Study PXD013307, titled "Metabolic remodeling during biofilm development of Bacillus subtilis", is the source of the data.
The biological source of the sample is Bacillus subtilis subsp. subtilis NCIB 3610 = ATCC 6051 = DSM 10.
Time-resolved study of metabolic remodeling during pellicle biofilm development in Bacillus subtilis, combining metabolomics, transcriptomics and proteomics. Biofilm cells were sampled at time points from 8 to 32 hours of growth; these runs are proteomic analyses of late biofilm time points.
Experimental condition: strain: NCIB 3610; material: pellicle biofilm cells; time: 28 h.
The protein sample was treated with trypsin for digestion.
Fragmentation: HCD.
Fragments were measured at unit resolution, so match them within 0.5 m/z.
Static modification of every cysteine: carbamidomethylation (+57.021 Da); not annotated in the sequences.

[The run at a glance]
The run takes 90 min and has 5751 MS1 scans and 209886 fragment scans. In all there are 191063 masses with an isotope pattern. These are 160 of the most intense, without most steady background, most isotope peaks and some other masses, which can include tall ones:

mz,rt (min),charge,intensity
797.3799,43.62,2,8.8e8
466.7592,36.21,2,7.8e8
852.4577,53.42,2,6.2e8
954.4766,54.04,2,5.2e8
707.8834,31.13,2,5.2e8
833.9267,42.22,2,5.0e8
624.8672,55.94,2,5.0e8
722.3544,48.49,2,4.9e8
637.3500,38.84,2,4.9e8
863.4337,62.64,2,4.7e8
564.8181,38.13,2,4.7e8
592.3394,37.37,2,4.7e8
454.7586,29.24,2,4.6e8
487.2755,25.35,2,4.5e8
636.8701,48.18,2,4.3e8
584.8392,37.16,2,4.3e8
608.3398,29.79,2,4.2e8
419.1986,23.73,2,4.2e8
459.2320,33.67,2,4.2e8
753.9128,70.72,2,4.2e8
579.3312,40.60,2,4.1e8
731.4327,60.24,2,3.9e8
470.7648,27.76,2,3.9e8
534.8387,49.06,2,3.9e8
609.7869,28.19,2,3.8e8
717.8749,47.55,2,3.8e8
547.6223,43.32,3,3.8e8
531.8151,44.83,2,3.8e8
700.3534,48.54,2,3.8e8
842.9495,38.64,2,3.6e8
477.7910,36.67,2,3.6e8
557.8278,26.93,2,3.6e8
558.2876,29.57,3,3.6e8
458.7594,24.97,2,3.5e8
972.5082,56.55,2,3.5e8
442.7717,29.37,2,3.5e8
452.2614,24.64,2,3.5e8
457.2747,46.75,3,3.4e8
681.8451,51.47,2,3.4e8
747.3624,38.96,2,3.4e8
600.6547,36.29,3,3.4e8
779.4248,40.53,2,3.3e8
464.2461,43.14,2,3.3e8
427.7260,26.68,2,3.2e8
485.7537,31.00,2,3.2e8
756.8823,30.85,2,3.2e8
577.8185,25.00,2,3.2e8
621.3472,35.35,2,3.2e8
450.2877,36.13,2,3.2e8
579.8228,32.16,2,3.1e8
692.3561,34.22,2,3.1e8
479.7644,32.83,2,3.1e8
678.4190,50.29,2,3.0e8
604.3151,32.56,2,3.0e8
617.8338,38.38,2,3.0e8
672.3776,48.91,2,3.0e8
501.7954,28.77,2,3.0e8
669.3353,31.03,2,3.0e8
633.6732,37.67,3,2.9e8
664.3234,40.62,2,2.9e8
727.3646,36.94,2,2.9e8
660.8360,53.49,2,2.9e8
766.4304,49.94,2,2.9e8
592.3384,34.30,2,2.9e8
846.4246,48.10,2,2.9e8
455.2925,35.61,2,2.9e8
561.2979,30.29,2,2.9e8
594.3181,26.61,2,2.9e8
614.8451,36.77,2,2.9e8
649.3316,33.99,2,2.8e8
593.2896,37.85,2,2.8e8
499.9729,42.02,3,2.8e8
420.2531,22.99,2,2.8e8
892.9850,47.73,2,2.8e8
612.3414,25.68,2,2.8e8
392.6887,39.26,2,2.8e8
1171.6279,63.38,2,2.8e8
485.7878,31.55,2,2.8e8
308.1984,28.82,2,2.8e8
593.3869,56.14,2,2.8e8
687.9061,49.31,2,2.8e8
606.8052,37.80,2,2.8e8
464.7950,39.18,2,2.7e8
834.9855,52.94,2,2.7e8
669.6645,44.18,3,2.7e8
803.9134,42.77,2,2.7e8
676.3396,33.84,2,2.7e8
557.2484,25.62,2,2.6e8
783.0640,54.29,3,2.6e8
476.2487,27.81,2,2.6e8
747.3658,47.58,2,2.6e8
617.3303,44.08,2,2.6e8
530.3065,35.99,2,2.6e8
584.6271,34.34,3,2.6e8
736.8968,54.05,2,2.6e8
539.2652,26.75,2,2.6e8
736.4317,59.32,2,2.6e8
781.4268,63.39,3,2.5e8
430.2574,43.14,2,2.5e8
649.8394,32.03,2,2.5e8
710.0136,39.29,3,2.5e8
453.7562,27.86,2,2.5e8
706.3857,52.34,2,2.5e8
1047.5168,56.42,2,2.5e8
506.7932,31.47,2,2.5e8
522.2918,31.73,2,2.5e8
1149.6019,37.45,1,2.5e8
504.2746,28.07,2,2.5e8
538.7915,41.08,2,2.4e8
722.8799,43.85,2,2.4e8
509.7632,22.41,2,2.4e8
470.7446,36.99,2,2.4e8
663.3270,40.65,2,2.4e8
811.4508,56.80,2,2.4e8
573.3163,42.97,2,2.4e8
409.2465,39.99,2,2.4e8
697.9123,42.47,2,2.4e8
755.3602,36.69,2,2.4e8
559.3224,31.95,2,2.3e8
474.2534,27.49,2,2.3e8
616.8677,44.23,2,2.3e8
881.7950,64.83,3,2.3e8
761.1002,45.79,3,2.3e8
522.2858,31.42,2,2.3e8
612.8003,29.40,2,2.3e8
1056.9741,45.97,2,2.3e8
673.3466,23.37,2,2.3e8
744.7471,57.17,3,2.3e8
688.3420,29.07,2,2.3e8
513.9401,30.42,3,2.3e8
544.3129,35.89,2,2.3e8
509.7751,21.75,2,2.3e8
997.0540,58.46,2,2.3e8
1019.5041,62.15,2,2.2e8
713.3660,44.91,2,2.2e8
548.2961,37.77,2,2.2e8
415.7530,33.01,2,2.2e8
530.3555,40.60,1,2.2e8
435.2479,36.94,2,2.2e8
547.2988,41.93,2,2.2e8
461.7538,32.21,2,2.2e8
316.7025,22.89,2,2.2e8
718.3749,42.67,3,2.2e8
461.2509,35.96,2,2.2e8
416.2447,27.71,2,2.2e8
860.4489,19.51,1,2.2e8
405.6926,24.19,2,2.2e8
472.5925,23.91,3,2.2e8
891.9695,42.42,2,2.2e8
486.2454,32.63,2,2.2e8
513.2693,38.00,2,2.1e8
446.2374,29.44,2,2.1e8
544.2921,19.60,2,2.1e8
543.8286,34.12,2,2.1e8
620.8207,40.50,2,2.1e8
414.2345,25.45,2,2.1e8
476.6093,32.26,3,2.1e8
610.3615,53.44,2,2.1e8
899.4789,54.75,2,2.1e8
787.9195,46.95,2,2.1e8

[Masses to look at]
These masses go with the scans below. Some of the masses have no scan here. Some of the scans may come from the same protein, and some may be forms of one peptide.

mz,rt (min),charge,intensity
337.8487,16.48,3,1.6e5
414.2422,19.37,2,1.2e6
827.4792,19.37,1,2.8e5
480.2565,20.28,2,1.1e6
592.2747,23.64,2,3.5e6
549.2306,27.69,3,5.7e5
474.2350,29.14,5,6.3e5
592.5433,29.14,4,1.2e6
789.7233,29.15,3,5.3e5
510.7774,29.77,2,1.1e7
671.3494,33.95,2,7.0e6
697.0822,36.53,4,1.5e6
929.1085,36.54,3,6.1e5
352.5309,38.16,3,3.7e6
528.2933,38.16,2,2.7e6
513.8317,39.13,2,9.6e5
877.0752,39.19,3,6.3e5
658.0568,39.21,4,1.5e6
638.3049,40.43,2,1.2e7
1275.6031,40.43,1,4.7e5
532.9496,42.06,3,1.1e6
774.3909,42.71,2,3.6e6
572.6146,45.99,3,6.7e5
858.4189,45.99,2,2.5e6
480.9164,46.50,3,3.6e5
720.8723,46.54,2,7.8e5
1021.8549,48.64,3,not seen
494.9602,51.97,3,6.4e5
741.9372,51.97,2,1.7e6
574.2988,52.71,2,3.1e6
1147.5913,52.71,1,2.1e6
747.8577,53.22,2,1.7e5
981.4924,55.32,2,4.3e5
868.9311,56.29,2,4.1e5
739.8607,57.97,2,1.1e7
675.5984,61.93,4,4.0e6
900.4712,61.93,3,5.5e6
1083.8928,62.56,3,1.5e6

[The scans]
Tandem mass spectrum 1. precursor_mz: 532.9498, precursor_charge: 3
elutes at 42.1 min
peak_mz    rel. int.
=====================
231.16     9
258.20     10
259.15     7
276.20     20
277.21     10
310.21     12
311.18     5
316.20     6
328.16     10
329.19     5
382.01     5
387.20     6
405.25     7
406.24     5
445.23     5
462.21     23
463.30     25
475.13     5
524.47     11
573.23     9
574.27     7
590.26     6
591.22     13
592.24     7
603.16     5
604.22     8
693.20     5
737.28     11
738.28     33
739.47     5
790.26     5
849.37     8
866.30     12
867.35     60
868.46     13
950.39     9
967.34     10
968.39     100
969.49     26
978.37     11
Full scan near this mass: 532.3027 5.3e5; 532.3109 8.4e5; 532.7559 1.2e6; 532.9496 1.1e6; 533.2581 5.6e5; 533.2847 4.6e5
Top candidate: RHPQQDMISMLLK, probability 60%; or something unlisted, probability 40%
Annotation: 591.22 y5; 950.39 y8; 382.01 b6(2+); 573.23 y5-H2O; 276.20 b2-H2O

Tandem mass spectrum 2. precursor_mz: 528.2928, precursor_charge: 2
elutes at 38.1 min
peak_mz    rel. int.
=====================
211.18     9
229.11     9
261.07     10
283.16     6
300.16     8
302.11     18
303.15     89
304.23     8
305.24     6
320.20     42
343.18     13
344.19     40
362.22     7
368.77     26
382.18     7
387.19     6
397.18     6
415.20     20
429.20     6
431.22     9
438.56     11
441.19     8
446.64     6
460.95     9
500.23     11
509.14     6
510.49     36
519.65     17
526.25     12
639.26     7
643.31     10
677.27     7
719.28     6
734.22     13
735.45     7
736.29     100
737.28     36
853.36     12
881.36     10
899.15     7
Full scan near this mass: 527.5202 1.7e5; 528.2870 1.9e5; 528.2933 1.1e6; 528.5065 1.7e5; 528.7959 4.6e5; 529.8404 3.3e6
Top candidate: YRPLFGFR, probability 99%
Annotation: 526.25 y4; 639.26 y5; 736.29 y6; 368.77 y6(2+); 446.64 y7(2+); 677.27 b5; 734.22 b6; 881.36 b7; 441.19 b7(2+); 362.22 y3-NH3; 509.14 y4-NH3; 719.28 y6-NH3; 302.11 b2-H2O; 303.15 b2-NH3; 853.36 a7; 320.20 b2 or y5(2+); 737.28 y6 M+1

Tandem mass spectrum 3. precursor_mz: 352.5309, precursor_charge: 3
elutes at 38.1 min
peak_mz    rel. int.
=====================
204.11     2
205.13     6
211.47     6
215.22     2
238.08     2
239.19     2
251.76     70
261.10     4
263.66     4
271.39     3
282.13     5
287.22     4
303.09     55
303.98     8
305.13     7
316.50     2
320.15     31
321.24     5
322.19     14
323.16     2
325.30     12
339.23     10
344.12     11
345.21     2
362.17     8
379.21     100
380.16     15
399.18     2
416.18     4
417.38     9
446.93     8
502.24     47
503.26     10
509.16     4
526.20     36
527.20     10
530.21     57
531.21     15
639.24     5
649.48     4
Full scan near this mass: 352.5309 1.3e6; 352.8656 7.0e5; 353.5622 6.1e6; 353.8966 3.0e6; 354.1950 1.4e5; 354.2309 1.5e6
The same neutral mass as scan 2, in a different charge state and at about the same time. Shared peaks include that scan's y4, y5 and y7(2+).
Top candidate: YRPLFGFR, probability 99%
Annotation: 322.19 y2; 379.21 y3; 526.20 y4; 263.66 y4(2+); 639.24 y5; 446.93 y7(2+); 417.38 b3; 530.21 b4; 339.23 b5(2+); 362.17 y3-NH3; 303.09 b2-NH3; 399.18 b3-H2O; 320.15 b2 or y5(2+); 380.16 y3 M+1; 527.20 y4 M+1; 531.21 b4 M+1

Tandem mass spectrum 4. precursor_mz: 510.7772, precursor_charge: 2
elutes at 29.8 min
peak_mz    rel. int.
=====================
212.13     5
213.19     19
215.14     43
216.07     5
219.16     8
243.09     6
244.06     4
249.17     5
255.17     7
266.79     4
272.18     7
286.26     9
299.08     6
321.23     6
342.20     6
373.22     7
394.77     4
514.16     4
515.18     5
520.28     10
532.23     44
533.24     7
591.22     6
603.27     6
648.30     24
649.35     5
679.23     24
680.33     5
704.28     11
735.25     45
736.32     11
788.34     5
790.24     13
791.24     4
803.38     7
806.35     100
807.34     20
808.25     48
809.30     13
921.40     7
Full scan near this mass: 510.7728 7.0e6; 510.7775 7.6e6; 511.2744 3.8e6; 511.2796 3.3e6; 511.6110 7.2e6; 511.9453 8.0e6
Top candidate: TLASGAFTPR, probability 99%
Annotation: 272.18 y2; 520.28 y4; 591.22 y5; 735.25 y7; 806.35 y8; 215.14 b2; 286.26 b3; 255.17 y2-NH3; 788.34 y8-H2O; 648.30 y6 or b7; 736.32 y7 M+1; 807.34 y8 M+1

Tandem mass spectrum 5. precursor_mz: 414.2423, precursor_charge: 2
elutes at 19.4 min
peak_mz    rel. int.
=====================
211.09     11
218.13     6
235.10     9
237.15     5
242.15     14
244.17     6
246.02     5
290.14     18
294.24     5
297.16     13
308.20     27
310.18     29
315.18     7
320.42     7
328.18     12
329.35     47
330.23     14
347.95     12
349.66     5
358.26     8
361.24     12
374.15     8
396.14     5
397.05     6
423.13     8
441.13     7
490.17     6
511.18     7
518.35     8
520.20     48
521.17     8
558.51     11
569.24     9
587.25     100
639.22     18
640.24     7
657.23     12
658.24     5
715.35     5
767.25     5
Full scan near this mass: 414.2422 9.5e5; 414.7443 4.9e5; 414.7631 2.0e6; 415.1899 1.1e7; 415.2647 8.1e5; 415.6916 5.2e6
Top candidate: AVHPIYK, probability 99%
Annotation: 310.18 y2; 423.13 y3; 520.20 y4; 657.23 y5; 329.35 y5(2+); 308.20 b3; 518.35 b5; 290.14 b3-H2O; 521.17 y4 M+1; 658.24 y5 M+1

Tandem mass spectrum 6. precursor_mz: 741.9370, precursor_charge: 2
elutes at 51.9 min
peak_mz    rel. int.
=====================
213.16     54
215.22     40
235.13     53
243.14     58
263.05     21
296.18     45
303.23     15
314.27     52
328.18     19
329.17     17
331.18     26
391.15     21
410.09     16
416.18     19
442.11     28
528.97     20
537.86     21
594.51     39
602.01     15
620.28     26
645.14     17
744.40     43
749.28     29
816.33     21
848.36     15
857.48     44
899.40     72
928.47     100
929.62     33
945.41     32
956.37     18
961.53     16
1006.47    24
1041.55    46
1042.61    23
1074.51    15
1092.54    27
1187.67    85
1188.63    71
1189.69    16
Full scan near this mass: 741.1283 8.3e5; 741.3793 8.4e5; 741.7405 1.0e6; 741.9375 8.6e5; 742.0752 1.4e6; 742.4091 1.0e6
Top candidate: LEAQIAINTLLQR, probability 99%
Annotation: 303.23 y2; 416.18 y3; 744.40 y6; 857.48 y7; 928.47 y8; 1041.55 y9; 243.14 b2; 314.27 b3; 442.11 b4; 296.18 b3-H2O; 215.22 a2; 929.62 y8 M+1; 1042.61 y9 M+1

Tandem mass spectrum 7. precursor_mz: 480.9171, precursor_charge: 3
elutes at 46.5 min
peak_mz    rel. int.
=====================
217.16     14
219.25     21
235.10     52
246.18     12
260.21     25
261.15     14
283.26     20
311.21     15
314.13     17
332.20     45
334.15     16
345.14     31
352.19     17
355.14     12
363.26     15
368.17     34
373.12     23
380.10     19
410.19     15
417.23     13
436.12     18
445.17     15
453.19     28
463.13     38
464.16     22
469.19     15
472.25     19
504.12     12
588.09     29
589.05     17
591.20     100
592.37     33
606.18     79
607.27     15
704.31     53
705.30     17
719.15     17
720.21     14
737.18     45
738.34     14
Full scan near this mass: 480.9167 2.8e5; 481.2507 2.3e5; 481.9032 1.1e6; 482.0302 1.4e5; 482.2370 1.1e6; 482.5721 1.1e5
Top candidate: HPQQDMISMLLK, probability 99%
Annotation: 260.21 y2; 373.12 y3; 504.12 y4; 591.20 y5; 704.31 y6; 235.10 b2; 246.18 b4(2+); 606.18 b5; 737.18 b6; 469.19 b8(2+); 355.14 y3-H2O; 719.15 b6-H2O; 463.13 a4; 592.37 y5 M+1; 607.27 b5 M+1; 705.30 y6 M+1; 738.34 b6 M+1

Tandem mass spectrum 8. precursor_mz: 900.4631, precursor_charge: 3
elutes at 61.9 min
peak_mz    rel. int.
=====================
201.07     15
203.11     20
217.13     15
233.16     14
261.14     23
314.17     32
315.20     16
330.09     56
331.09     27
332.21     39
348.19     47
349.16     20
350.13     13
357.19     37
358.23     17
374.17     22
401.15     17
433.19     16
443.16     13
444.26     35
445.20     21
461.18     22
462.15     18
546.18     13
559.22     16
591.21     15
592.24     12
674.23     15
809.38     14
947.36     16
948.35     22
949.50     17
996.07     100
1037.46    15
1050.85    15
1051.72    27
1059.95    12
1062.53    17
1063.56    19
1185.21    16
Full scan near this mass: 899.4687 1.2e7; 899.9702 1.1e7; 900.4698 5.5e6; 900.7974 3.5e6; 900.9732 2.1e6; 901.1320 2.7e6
Top candidate: TTESYQPYIIETVHHLLDQVQGK, probability 90%
Annotation: 332.21 y3; 559.22 y5; 674.23 y6; 1037.46 y9; 809.38 y14(2+); 947.36 y16(2+); 1059.95 y18(2+); 203.11 b2; 401.15 b4-H2O; 314.17 y3-H2O or b3-H2O

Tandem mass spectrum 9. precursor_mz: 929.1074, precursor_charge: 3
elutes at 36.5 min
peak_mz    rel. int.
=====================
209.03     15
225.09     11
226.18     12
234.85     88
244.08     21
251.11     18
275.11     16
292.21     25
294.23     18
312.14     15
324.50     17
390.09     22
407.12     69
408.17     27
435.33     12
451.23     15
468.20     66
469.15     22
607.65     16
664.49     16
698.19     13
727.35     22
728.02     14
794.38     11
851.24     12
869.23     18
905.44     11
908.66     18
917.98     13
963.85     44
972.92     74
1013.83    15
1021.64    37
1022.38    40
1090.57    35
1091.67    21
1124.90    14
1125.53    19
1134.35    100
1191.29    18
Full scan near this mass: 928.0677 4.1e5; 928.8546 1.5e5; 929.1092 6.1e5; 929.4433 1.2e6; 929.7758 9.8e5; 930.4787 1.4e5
Top candidate: YQDLSHVQNQMMLFQNQPDHRR, probability 90%
Annotation: 468.20 y3; 234.85 y3(2+); 851.24 y13(2+); 1021.64 y16(2+); 292.21 b2; 407.12 b3; 607.65 b10(2+); 451.23 y3-NH3; 905.44 y7-NH3; 275.11 b2-NH3; 390.09 b3-NH3; 727.35 b6-NH3 or y17(3+); 408.17 b3 M+1; 469.15 y3 M+1

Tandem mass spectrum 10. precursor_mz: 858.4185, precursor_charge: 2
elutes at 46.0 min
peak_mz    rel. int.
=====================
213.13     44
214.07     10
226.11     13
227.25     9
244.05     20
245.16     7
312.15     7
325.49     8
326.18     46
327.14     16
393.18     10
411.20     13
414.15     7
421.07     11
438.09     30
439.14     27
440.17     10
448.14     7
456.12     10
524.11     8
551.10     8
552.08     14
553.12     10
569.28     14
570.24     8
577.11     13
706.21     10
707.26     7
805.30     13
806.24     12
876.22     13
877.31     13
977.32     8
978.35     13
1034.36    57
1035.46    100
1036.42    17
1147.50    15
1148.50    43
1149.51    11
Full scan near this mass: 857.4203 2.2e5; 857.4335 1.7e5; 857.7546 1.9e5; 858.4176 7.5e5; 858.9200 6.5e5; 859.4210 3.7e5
Top candidate: ENPDLIGTAVEECLR, probability 99%
Annotation: 448.14 y3; 577.11 y4; 706.21 y5; 805.30 y6; 876.22 y7; 977.32 y8; 1034.36 y9; 1147.50 y10; 244.05 b2; 456.12 b4; 569.28 b5; 226.11 b2-H2O; 438.09 b4-H2O; 551.10 b5-H2O; 552.08 b5-NH3

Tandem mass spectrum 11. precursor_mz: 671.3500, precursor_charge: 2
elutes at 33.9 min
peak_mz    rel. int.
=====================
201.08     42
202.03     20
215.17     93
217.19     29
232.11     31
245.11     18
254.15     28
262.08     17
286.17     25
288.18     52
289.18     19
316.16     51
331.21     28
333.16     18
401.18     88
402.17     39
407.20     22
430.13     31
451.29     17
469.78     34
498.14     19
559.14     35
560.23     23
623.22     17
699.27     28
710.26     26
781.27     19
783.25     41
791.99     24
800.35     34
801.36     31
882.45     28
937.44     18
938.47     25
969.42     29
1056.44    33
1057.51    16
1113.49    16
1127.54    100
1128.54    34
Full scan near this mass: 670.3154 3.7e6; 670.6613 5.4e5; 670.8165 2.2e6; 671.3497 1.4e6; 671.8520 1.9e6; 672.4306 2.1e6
Top candidate: TIASSTASSEFLK, probability 99%
Annotation: 407.20 y3; 623.22 y5; 710.26 y6; 781.27 y7; 882.45 y8; 969.42 y9; 1056.44 y10; 1127.54 y11; 215.17 b2; 286.17 b3; 1057.51 y10 M+1; 1128.54 y11 M+1

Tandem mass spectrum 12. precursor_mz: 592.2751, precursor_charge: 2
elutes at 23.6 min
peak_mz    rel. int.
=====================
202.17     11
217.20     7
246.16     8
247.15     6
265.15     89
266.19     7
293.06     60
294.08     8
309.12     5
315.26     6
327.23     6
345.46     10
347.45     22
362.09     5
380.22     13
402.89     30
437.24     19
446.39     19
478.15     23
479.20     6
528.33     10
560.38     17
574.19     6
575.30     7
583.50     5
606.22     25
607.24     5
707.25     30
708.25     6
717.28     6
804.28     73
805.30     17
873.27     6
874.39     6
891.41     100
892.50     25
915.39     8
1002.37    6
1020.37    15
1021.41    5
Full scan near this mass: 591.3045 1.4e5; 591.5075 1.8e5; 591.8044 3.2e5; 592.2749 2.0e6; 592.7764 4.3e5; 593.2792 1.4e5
Top candidate: YESPTQMTAR, probability 99%
Annotation: 246.16 y2; 478.15 y4; 606.22 y5; 707.25 y6; 804.28 y7; 402.89 y7(2+); 891.41 y8; 446.39 y8(2+); 1020.37 y9; 293.06 b2; 380.22 b3; 873.27 y8-H2O; 437.24 y8-H2O(2+); 1002.37 y9-H2O; 362.09 b3-H2O; 265.15 a2; 479.20 y4 M+1; 607.24 y5 M+1; 708.25 y6 M+1; 805.30 y7 M+1; 892.50 y8 M+1; 1021.41 y9 M+1

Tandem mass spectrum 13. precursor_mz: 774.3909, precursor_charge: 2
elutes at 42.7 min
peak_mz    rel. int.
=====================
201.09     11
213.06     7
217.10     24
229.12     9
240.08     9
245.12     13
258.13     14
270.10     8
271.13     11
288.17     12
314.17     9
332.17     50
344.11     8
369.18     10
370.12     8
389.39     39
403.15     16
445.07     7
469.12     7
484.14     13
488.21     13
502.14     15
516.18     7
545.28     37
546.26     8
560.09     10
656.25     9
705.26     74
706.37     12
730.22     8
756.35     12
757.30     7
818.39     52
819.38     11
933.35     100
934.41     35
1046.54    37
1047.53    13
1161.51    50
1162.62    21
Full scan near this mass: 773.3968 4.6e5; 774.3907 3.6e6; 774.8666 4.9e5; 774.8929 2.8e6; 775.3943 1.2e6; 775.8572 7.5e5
Top candidate: VASEDIDICGVTIR, probability 99%
Annotation: 288.17 y2; 389.39 y3; 488.21 y4; 545.28 y5; 705.26 y6; 818.39 y7; 933.35 y8; 1046.54 y9; 1161.51 y10; 258.13 b3; 502.14 b5; 730.22 b7; 270.10 y2-H2O; 271.13 y2-NH3; 240.08 b3-H2O; 369.18 b4-H2O; 484.14 b5-H2O; 546.26 y5 M+1; 706.37 y6 M+1; 819.38 y7 M+1; 934.41 y8 M+1; 1047.53 y9 M+1; 1162.62 y10 M+1

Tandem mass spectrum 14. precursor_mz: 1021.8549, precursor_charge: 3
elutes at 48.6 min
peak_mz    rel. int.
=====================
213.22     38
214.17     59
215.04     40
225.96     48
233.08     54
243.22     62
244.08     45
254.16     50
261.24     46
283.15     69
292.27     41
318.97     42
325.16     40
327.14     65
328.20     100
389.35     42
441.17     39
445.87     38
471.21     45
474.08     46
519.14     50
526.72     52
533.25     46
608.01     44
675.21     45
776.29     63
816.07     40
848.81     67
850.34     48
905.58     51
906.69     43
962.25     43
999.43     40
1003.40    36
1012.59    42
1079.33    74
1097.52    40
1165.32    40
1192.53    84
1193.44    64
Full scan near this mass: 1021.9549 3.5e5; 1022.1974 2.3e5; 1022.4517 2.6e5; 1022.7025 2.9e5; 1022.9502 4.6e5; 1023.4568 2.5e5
Top candidate: unidentified

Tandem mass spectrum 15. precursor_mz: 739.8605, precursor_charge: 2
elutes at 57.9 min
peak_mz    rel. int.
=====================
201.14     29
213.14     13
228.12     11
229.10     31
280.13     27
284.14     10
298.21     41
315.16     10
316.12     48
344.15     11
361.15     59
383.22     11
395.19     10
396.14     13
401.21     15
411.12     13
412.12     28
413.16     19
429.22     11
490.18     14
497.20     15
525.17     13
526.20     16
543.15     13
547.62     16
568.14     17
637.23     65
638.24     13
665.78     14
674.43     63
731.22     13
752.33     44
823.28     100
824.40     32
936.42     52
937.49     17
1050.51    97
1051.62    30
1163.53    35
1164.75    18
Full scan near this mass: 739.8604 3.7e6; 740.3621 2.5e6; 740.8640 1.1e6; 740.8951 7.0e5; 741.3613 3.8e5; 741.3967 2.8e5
Top candidate: MPSLNLADFEWR, probability 99%
Annotation: 361.15 y2; 490.18 y3; 637.23 y4; 752.33 y5; 823.28 y6; 936.42 y7; 1050.51 y8; 1163.53 y9; 674.43 y11(2+); 229.10 b2; 316.12 b3; 429.22 b4; 543.15 b5; 344.15 y2-NH3; 411.12 b4-H2O; 525.17 b5-H2O; 526.20 b5-NH3; 201.14 a2; 401.21 a4; 412.12 y6(2+) or b4-NH3; 638.24 y4 M+1; 824.40 y6 M+1; 937.49 y7 M+1; 1051.62 y8 M+1

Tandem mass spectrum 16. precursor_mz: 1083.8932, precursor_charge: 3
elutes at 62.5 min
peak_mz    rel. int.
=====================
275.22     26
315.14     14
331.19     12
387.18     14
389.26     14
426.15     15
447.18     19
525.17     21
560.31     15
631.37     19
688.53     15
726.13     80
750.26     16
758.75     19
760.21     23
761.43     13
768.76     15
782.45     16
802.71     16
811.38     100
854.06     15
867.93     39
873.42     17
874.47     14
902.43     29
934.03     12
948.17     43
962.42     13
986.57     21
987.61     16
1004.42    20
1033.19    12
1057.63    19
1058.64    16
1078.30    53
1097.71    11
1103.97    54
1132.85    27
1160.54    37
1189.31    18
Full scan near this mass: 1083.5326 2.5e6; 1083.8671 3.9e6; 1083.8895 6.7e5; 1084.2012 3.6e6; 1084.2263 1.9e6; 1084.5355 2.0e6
Top candidate: QGEQVYLLLGAANRDPSIFTNPDVFDITR, probability 90%
Annotation: 389.26 y3; 750.26 y6; 962.42 y8; 811.38 y14(2+); 1004.42 y17(2+); 1103.97 y20(2+); 1160.54 y21(2+); 315.14 b3; 426.15 b4-NH3; 525.17 b5-NH3; 1078.30 precursor-H2O(3+)

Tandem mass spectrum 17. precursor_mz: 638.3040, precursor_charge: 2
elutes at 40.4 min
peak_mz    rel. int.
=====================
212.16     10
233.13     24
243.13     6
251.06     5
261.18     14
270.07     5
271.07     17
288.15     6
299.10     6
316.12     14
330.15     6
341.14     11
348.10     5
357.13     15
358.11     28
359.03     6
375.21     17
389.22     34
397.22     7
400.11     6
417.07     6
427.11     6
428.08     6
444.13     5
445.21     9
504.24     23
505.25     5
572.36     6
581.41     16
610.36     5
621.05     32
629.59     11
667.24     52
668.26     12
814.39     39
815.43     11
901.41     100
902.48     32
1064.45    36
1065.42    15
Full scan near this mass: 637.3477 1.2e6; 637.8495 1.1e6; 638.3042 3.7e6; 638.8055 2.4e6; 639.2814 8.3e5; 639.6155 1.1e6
Top candidate: NPYSFYDTLR, probability 99%
Annotation: 288.15 y2; 389.22 y3; 504.24 y4; 667.24 y5; 814.39 y6; 901.41 y7; 1064.45 y8; 581.41 y9(2+); 212.16 b2; 375.21 b3; 270.07 y2-H2O; 271.07 y2-NH3; 572.36 y9-H2O(2+); 357.13 b3-H2O; 358.11 b3-NH3; 444.13 b4-H2O; 445.21 b4-NH3; 629.59 precursor-H2O(2+); 359.03 b3-NH3 M+1; 505.25 y4 M+1; 668.26 y5 M+1; 815.43 y6 M+1; 902.48 y7 M+1; 1065.42 y8 M+1

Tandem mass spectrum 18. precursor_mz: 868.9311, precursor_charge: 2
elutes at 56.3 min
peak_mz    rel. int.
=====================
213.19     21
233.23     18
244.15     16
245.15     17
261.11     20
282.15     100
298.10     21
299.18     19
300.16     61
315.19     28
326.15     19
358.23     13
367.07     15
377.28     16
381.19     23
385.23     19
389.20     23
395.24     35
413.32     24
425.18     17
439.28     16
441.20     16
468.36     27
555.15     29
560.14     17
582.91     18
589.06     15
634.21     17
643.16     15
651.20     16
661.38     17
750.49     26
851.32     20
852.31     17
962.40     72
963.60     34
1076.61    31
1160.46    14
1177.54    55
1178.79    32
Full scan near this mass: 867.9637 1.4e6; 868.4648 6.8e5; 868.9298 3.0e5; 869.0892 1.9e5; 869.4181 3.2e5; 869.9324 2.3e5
Relative to scan 16, this peptide measures about 1512.81 Da lighter. The peaks in common include scan 16's y3, y6 and y8.
Top candidate: DPSIFTNPDVFDITR, probability 99%
Annotation: 389.20 y3; 750.49 y6; 962.40 y8; 1076.61 y9; 1177.54 y10; 213.19 b2; 300.16 b3; 413.32 b4; 661.38 b6; 282.15 b3-H2O; 395.24 b4-H2O; 385.23 a4

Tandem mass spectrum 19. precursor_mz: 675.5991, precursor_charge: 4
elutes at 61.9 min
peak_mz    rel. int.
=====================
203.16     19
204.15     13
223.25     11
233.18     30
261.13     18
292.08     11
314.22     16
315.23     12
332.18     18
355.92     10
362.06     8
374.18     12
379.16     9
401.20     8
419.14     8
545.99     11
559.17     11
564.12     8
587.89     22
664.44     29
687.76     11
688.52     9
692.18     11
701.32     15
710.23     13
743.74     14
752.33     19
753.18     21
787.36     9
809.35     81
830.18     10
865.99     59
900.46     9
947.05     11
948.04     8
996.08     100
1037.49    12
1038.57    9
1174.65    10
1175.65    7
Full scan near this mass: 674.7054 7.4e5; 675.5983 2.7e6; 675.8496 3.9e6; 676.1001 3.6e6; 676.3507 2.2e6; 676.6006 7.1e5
Same neutral mass as scan 8, in a different charge state and at about the same time. Recurring here: that scan's b2, y5, y9, y14(2+) and y16(2+).
Top candidate: TTESYQPYIIETVHHLLDQVQGK, probability 99%
Annotation: 559.17 y5; 787.36 y7; 1037.49 y9; 1174.65 y10; 587.89 y10(2+); 687.76 y12(2+); 752.33 y13(2+); 809.35 y14(2+); 947.05 y16(2+); 203.16 b2; 419.14 b4; 710.23 b6; 401.20 b4-H2O; 564.12 b5-H2O; 692.18 b6-H2O; 314.22 b3-H2O or y3-H2O; 332.18 y3 or b3; 900.46 y8 or b15(2+); 1038.57 y9 M+1; 1175.65 y10 M+1

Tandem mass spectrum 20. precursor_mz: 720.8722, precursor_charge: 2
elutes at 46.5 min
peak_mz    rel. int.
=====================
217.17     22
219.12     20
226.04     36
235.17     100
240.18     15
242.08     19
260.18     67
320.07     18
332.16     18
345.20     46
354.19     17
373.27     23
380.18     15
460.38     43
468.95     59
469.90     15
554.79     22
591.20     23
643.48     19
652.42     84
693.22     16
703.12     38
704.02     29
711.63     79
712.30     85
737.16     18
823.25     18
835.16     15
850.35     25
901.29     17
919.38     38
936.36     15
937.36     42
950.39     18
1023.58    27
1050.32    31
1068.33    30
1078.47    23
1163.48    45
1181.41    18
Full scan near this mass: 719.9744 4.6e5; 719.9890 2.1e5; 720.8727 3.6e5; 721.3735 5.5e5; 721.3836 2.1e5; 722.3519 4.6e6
The same neutral mass as scan 7, in a different charge state and at about the same time. The peaks in common include scan 7's b2, b6, y2 and y3.
Top candidate: HPQQDMISMLLK, probability 99%
Annotation: 260.18 y2; 373.27 y3; 950.39 y8; 1078.47 y9; 652.42 y11(2+); 235.17 b2; 737.16 b6; 850.35 b7; 937.36 b8; 1068.33 b9; 1181.41 b10; 242.08 y2-H2O; 643.48 y11-H2O(2+); 217.17 b2-H2O; 345.20 b3-H2O; 919.38 b8-H2O; 1050.32 b9-H2O; 1163.48 b10-H2O; 591.20 y5 or b10(2+); 711.63 precursor-H2O(2+)

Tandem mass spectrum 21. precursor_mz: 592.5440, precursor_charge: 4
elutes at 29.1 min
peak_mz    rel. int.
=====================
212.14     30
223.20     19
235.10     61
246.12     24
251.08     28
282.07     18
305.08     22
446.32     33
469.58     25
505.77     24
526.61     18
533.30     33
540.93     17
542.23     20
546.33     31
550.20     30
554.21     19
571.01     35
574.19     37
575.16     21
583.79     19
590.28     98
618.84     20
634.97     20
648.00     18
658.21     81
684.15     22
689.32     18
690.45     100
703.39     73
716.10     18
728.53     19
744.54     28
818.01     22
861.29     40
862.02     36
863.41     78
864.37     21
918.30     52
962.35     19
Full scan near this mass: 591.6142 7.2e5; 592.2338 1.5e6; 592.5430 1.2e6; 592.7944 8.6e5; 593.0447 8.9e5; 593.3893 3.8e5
Top candidate: SPNPHLSFGHGHHVCLGSSLAR, probability 99%
Annotation: 246.12 y2; 446.32 y4; 533.30 y5; 590.28 y6; 703.39 y7; 863.41 y8; 962.35 y9; 618.84 y11(2+); 716.10 y13(2+); 744.54 y14(2+); 818.01 y15(2+); 861.29 y16(2+); 658.21 y18(3+); 690.45 y19(3+); 728.53 y20(3+); 634.97 b12(2+); 282.07 b3-NH3; 469.58 b13(3+) or b9(2+); 918.30 y17(2+) or b17(2+); 864.37 y8 M+1

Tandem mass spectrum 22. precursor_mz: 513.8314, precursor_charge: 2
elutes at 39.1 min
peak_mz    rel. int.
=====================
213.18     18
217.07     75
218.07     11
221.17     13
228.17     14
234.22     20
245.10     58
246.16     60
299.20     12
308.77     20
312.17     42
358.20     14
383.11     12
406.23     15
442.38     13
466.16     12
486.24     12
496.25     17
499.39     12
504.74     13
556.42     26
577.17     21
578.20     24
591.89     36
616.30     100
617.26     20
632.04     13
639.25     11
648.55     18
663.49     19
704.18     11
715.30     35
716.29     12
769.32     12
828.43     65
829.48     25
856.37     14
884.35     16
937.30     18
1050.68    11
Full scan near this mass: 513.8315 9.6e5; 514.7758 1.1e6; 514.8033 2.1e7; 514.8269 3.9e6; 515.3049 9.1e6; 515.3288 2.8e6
Top candidate: VVIVPLTASK, probability 99%
Annotation: 234.22 y2; 406.23 y4; 616.30 y6; 308.77 y6(2+); 715.30 y7; 358.20 y7(2+); 828.43 y8; 312.17 b3; 217.07 y2-NH3; 504.74 precursor-H2O(2+); 617.26 y6 M+1; 716.29 y7 M+1; 829.48 y8 M+1

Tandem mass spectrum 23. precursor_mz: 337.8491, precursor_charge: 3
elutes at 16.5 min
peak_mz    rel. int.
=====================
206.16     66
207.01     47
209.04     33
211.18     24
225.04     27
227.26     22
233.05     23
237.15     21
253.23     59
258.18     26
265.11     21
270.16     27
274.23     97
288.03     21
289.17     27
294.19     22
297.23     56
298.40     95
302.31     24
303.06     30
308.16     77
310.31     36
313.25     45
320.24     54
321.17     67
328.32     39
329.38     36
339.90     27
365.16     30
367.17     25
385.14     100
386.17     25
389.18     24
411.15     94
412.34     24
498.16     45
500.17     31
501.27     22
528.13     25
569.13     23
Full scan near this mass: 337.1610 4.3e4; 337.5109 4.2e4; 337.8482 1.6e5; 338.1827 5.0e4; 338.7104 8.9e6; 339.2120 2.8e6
Top candidate: unidentified

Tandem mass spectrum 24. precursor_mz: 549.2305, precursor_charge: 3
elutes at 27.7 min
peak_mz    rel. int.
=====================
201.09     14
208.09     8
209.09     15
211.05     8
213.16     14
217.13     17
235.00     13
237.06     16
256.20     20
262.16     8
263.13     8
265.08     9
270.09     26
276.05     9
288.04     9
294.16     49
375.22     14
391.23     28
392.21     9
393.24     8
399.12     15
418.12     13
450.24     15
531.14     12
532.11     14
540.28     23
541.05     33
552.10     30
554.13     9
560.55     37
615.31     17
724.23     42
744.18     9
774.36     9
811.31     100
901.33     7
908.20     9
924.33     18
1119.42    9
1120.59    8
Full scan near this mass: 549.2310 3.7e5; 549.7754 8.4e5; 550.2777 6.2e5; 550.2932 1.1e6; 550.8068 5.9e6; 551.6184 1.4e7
Top candidate: YTDFPDYETDHSR, probability 99%
Annotation: 262.16 y2; 399.12 y3; 615.31 y5; 744.18 y6; 1119.42 y9; 560.55 y9(2+); 265.08 b2; 237.06 a2; 1120.59 y9 M+1

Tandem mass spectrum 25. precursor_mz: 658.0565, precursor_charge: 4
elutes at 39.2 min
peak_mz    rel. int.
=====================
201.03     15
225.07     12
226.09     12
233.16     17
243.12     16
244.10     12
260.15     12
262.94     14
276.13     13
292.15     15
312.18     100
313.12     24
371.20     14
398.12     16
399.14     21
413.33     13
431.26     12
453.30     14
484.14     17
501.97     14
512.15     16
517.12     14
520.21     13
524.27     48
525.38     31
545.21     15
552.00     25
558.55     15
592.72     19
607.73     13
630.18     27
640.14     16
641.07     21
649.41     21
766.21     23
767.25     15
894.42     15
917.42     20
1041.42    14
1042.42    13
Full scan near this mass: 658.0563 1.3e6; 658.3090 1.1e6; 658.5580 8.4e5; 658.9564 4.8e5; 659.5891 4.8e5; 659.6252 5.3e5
Top candidate: YQDLSHVQNQMMLFQNQPDHR, probability 90%
Annotation: 312.18 y2; 524.27 y4; 766.21 y6; 894.42 y7; 1041.42 y8; 292.15 b2; 520.21 b4

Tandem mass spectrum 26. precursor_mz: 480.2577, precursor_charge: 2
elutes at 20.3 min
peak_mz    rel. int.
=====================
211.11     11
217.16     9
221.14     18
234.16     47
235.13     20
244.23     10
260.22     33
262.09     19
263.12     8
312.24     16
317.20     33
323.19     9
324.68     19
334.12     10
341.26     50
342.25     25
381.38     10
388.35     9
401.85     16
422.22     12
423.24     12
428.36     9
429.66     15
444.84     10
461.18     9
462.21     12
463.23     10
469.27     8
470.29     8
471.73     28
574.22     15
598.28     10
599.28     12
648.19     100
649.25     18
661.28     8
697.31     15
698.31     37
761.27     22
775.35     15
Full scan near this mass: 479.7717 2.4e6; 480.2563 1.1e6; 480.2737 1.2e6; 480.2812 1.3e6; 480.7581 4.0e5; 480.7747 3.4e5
Top candidate: TPLPESSTK, probability 95%
Annotation: 422.22 y4; 648.19 y6; 324.68 y6(2+); 761.27 y7; 381.38 y7(2+); 429.66 y8(2+); 312.24 b3; 649.25 y6 M+1

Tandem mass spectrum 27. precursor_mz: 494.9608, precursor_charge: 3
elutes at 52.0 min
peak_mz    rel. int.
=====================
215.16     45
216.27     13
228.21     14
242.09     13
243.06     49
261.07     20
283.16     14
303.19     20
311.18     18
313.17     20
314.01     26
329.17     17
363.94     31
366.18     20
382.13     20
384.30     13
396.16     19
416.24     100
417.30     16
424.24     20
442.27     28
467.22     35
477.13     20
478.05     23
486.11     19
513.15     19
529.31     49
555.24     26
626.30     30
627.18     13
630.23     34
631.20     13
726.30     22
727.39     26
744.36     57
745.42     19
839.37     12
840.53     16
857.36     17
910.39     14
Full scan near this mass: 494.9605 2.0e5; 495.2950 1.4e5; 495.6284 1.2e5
The same neutral mass as scan 6, at another charge and at about the same time. Recurring here: scan 6's b2, b4, y2, y3, y6 and y7.
Top candidate: LEAQIAINTLLQR, probability 99%
Annotation: 303.19 y2; 416.24 y3; 529.31 y4; 630.23 y5; 744.36 y6; 857.36 y7; 243.06 b2; 442.27 b4; 555.24 b5; 626.30 b6; 478.05 b9(2+); 727.39 y6-NH3; 424.24 b4-H2O; 215.16 a2; 314.01 b3 or b6(2+); 417.30 y3 M+1; 627.18 b6 M+1; 631.20 y5 M+1; 745.42 y6 M+1

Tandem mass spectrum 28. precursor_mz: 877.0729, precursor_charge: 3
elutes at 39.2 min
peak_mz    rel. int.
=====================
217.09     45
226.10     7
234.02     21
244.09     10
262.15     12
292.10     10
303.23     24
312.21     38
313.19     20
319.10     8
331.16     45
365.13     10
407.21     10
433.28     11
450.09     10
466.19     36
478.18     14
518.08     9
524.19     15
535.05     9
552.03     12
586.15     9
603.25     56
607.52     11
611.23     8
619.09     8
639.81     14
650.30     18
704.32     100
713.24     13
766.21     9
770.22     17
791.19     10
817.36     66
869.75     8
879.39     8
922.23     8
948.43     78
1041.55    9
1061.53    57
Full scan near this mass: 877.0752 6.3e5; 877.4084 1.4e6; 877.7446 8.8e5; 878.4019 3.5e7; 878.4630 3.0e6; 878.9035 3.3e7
The same neutral mass as scan 25, in a different charge state and at about the same time. The peaks in common include that scan's b2, y2, y4, y6 and y8.
Top candidate: YQDLSHVQNQMMLFQNQPDHR, probability 90%
Annotation: 312.21 y2; 524.19 y4; 766.21 y6; 1041.55 y8; 704.32 y17(3+); 292.10 b2; 407.21 b3; 607.52 b10(2+)

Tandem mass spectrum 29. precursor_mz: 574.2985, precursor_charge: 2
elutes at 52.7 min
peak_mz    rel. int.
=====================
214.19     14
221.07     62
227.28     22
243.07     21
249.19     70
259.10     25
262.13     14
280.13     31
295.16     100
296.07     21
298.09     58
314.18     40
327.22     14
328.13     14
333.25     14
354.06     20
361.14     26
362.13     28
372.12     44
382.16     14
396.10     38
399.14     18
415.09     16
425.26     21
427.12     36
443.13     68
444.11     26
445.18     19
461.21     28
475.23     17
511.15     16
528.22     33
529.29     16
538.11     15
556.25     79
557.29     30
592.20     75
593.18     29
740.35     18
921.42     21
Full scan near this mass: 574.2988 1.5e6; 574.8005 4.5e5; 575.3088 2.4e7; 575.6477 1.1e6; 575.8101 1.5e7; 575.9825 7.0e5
Top candidate: ALEELPVTFE, probability 99%
Annotation: 295.16 y2; 396.10 y3; 592.20 y5; 314.18 b3; 443.13 b4; 556.25 b5; 425.26 b4-H2O; 415.09 a4; 444.11 b4 M+1; 557.29 b5 M+1; 593.18 y5 M+1

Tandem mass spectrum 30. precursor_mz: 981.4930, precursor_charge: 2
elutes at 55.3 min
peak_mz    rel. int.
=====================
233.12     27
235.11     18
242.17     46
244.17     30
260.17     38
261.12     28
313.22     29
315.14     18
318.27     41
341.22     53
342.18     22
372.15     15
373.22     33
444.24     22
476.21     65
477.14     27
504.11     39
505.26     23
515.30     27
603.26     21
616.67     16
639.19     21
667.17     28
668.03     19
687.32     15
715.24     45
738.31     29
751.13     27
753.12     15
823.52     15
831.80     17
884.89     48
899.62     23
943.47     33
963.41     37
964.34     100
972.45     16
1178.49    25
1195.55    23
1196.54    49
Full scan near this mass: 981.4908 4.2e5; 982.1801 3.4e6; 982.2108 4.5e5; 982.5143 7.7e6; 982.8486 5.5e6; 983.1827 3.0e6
Top candidate: YPGWYVTGYEETAAILK with an M+1 precursor, probability 99%
Annotation: 260.17 y2; 373.22 y3; 444.24 y4; 515.30 y5; 1195.55 y11; 899.62 y16(2+); 318.27 b3; 504.11 b4; 667.17 b5; 242.17 y2-H2O; 1178.49 y11-NH3; 233.12 a2; 476.21 a4; 639.19 a5; 738.31 a6

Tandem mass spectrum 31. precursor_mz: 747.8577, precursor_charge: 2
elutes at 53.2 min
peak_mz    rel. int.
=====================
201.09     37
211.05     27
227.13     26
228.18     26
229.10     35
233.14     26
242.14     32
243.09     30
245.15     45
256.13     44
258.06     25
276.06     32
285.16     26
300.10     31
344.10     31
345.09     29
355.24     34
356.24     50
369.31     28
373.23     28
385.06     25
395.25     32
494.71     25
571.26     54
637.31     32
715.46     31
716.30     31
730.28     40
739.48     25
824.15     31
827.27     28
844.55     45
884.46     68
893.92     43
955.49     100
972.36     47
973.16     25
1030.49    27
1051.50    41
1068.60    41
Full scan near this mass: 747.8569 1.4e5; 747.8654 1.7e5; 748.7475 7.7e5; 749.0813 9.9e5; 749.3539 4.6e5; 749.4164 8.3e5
Top candidate: M(+15.99)PSLNLADFEWR, probability 60%; or something unlisted, probability 40%
Annotation: 637.31 y4; 245.15 b2; 227.13 b2-H2O

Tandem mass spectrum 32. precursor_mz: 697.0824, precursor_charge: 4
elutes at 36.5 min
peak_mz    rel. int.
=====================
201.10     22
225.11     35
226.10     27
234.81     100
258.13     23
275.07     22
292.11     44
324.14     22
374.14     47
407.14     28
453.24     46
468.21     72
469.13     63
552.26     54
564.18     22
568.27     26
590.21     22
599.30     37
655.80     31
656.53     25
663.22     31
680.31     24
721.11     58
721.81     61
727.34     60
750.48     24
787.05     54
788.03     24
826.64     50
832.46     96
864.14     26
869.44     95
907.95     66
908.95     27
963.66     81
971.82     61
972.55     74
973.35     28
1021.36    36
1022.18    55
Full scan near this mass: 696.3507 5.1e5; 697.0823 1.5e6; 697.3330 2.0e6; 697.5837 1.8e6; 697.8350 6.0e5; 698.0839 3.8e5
The same neutral mass as scan 9, at another charge and at about the same time. The peaks in common include that scan's b2, b3, y3, y3(2+) and y16(2+).
Top candidate: YQDLSHVQNQMMLFQNQPDHRR, probability 99%
Annotation: 468.21 y3; 234.81 y3(2+); 680.31 y5; 599.30 y9(2+); 655.80 y10(2+); 721.81 y11(2+); 787.05 y12(2+); 907.95 y14(2+); 971.82 y15(2+); 1021.36 y16(2+); 292.11 b2; 407.14 b3; 275.07 b2-NH3; 590.21 b5-NH3; 727.34 y17(3+) or b6-NH3

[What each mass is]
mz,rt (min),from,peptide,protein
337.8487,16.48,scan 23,unassigned,-
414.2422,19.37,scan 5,AVHPIYK,bioI
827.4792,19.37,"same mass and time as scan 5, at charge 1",AVHPIYK,bioI
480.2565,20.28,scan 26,TPLPESSTK,bioI
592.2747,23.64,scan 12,YESPTQMTAR,bioI
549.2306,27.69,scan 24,YTDFPDYETDHSR,malL
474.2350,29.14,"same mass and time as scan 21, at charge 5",SPNPHLSFGHGHHVCLGSSLAR,bioI
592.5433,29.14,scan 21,SPNPHLSFGHGHHVCLGSSLAR,bioI
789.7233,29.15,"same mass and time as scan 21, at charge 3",SPNPHLSFGHGHHVCLGSSLAR,bioI
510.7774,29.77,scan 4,TLASGAFTPR,bioI
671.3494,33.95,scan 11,TIASSTASSEFLK,bioI
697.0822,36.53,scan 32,YQDLSHVQNQMMLFQNQPDHRR,bioI
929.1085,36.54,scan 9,YQDLSHVQNQMMLFQNQPDHRR,bioI
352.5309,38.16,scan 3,YRPLFGFR,bioI
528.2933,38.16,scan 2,YRPLFGFR,bioI
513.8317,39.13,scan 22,VVIVPLTASK,ycgE
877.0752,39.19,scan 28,YQDLSHVQNQMMLFQNQPDHR,bioI
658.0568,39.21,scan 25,YQDLSHVQNQMMLFQNQPDHR,bioI
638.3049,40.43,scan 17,NPYSFYDTLR,bioI
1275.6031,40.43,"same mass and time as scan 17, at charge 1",NPYSFYDTLR,bioI
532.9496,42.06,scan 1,RHPQQDMISMLLK (uncertain),"bioI, if the peptide is right"
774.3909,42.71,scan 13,VASEDIDICGVTIR,bioI
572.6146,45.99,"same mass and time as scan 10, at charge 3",ENPDLIGTAVEECLR,bioI
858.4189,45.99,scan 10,ENPDLIGTAVEECLR,bioI
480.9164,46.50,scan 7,HPQQDMISMLLK,bioI
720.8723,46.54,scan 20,HPQQDMISMLLK,bioI
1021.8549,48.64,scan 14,unassigned,-
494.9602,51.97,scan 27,LEAQIAINTLLQR,bioI
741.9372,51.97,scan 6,LEAQIAINTLLQR,bioI
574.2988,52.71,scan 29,ALEELPVTFE,bioI
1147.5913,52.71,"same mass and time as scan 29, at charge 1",ALEELPVTFE,bioI
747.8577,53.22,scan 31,M(+15.99)PSLNLADFEWR (uncertain),"bioI, if the peptide is right"
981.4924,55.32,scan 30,YPGWYVTGYEETAAILK with an M+1 precursor,bioI
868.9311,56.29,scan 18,DPSIFTNPDVFDITR,bioI
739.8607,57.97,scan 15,MPSLNLADFEWR,bioI
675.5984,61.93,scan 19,TTESYQPYIIETVHHLLDQVQGK,bioI
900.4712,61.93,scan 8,TTESYQPYIIETVHHLLDQVQGK,bioI
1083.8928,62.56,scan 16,QGEQVYLLLGAANRDPSIFTNPDVFDITR,bioI

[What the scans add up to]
- Scans 2, 3, 4, 5, 6, 7, 8, 9, 10, 11, 12, 13, 15, 16, 17, 18, 19, 20, 21, 25, 26, 27, 28, 29, 30 and 32: 20 peptides of Biotin biosynthesis cytochrome P450 (bioI, P53554). These scans cover residues 2-31, 37-53, 61-91, 94-126, 202-213 and 263-395 of its 395 residues. Scans 1 and 31 may belong here too.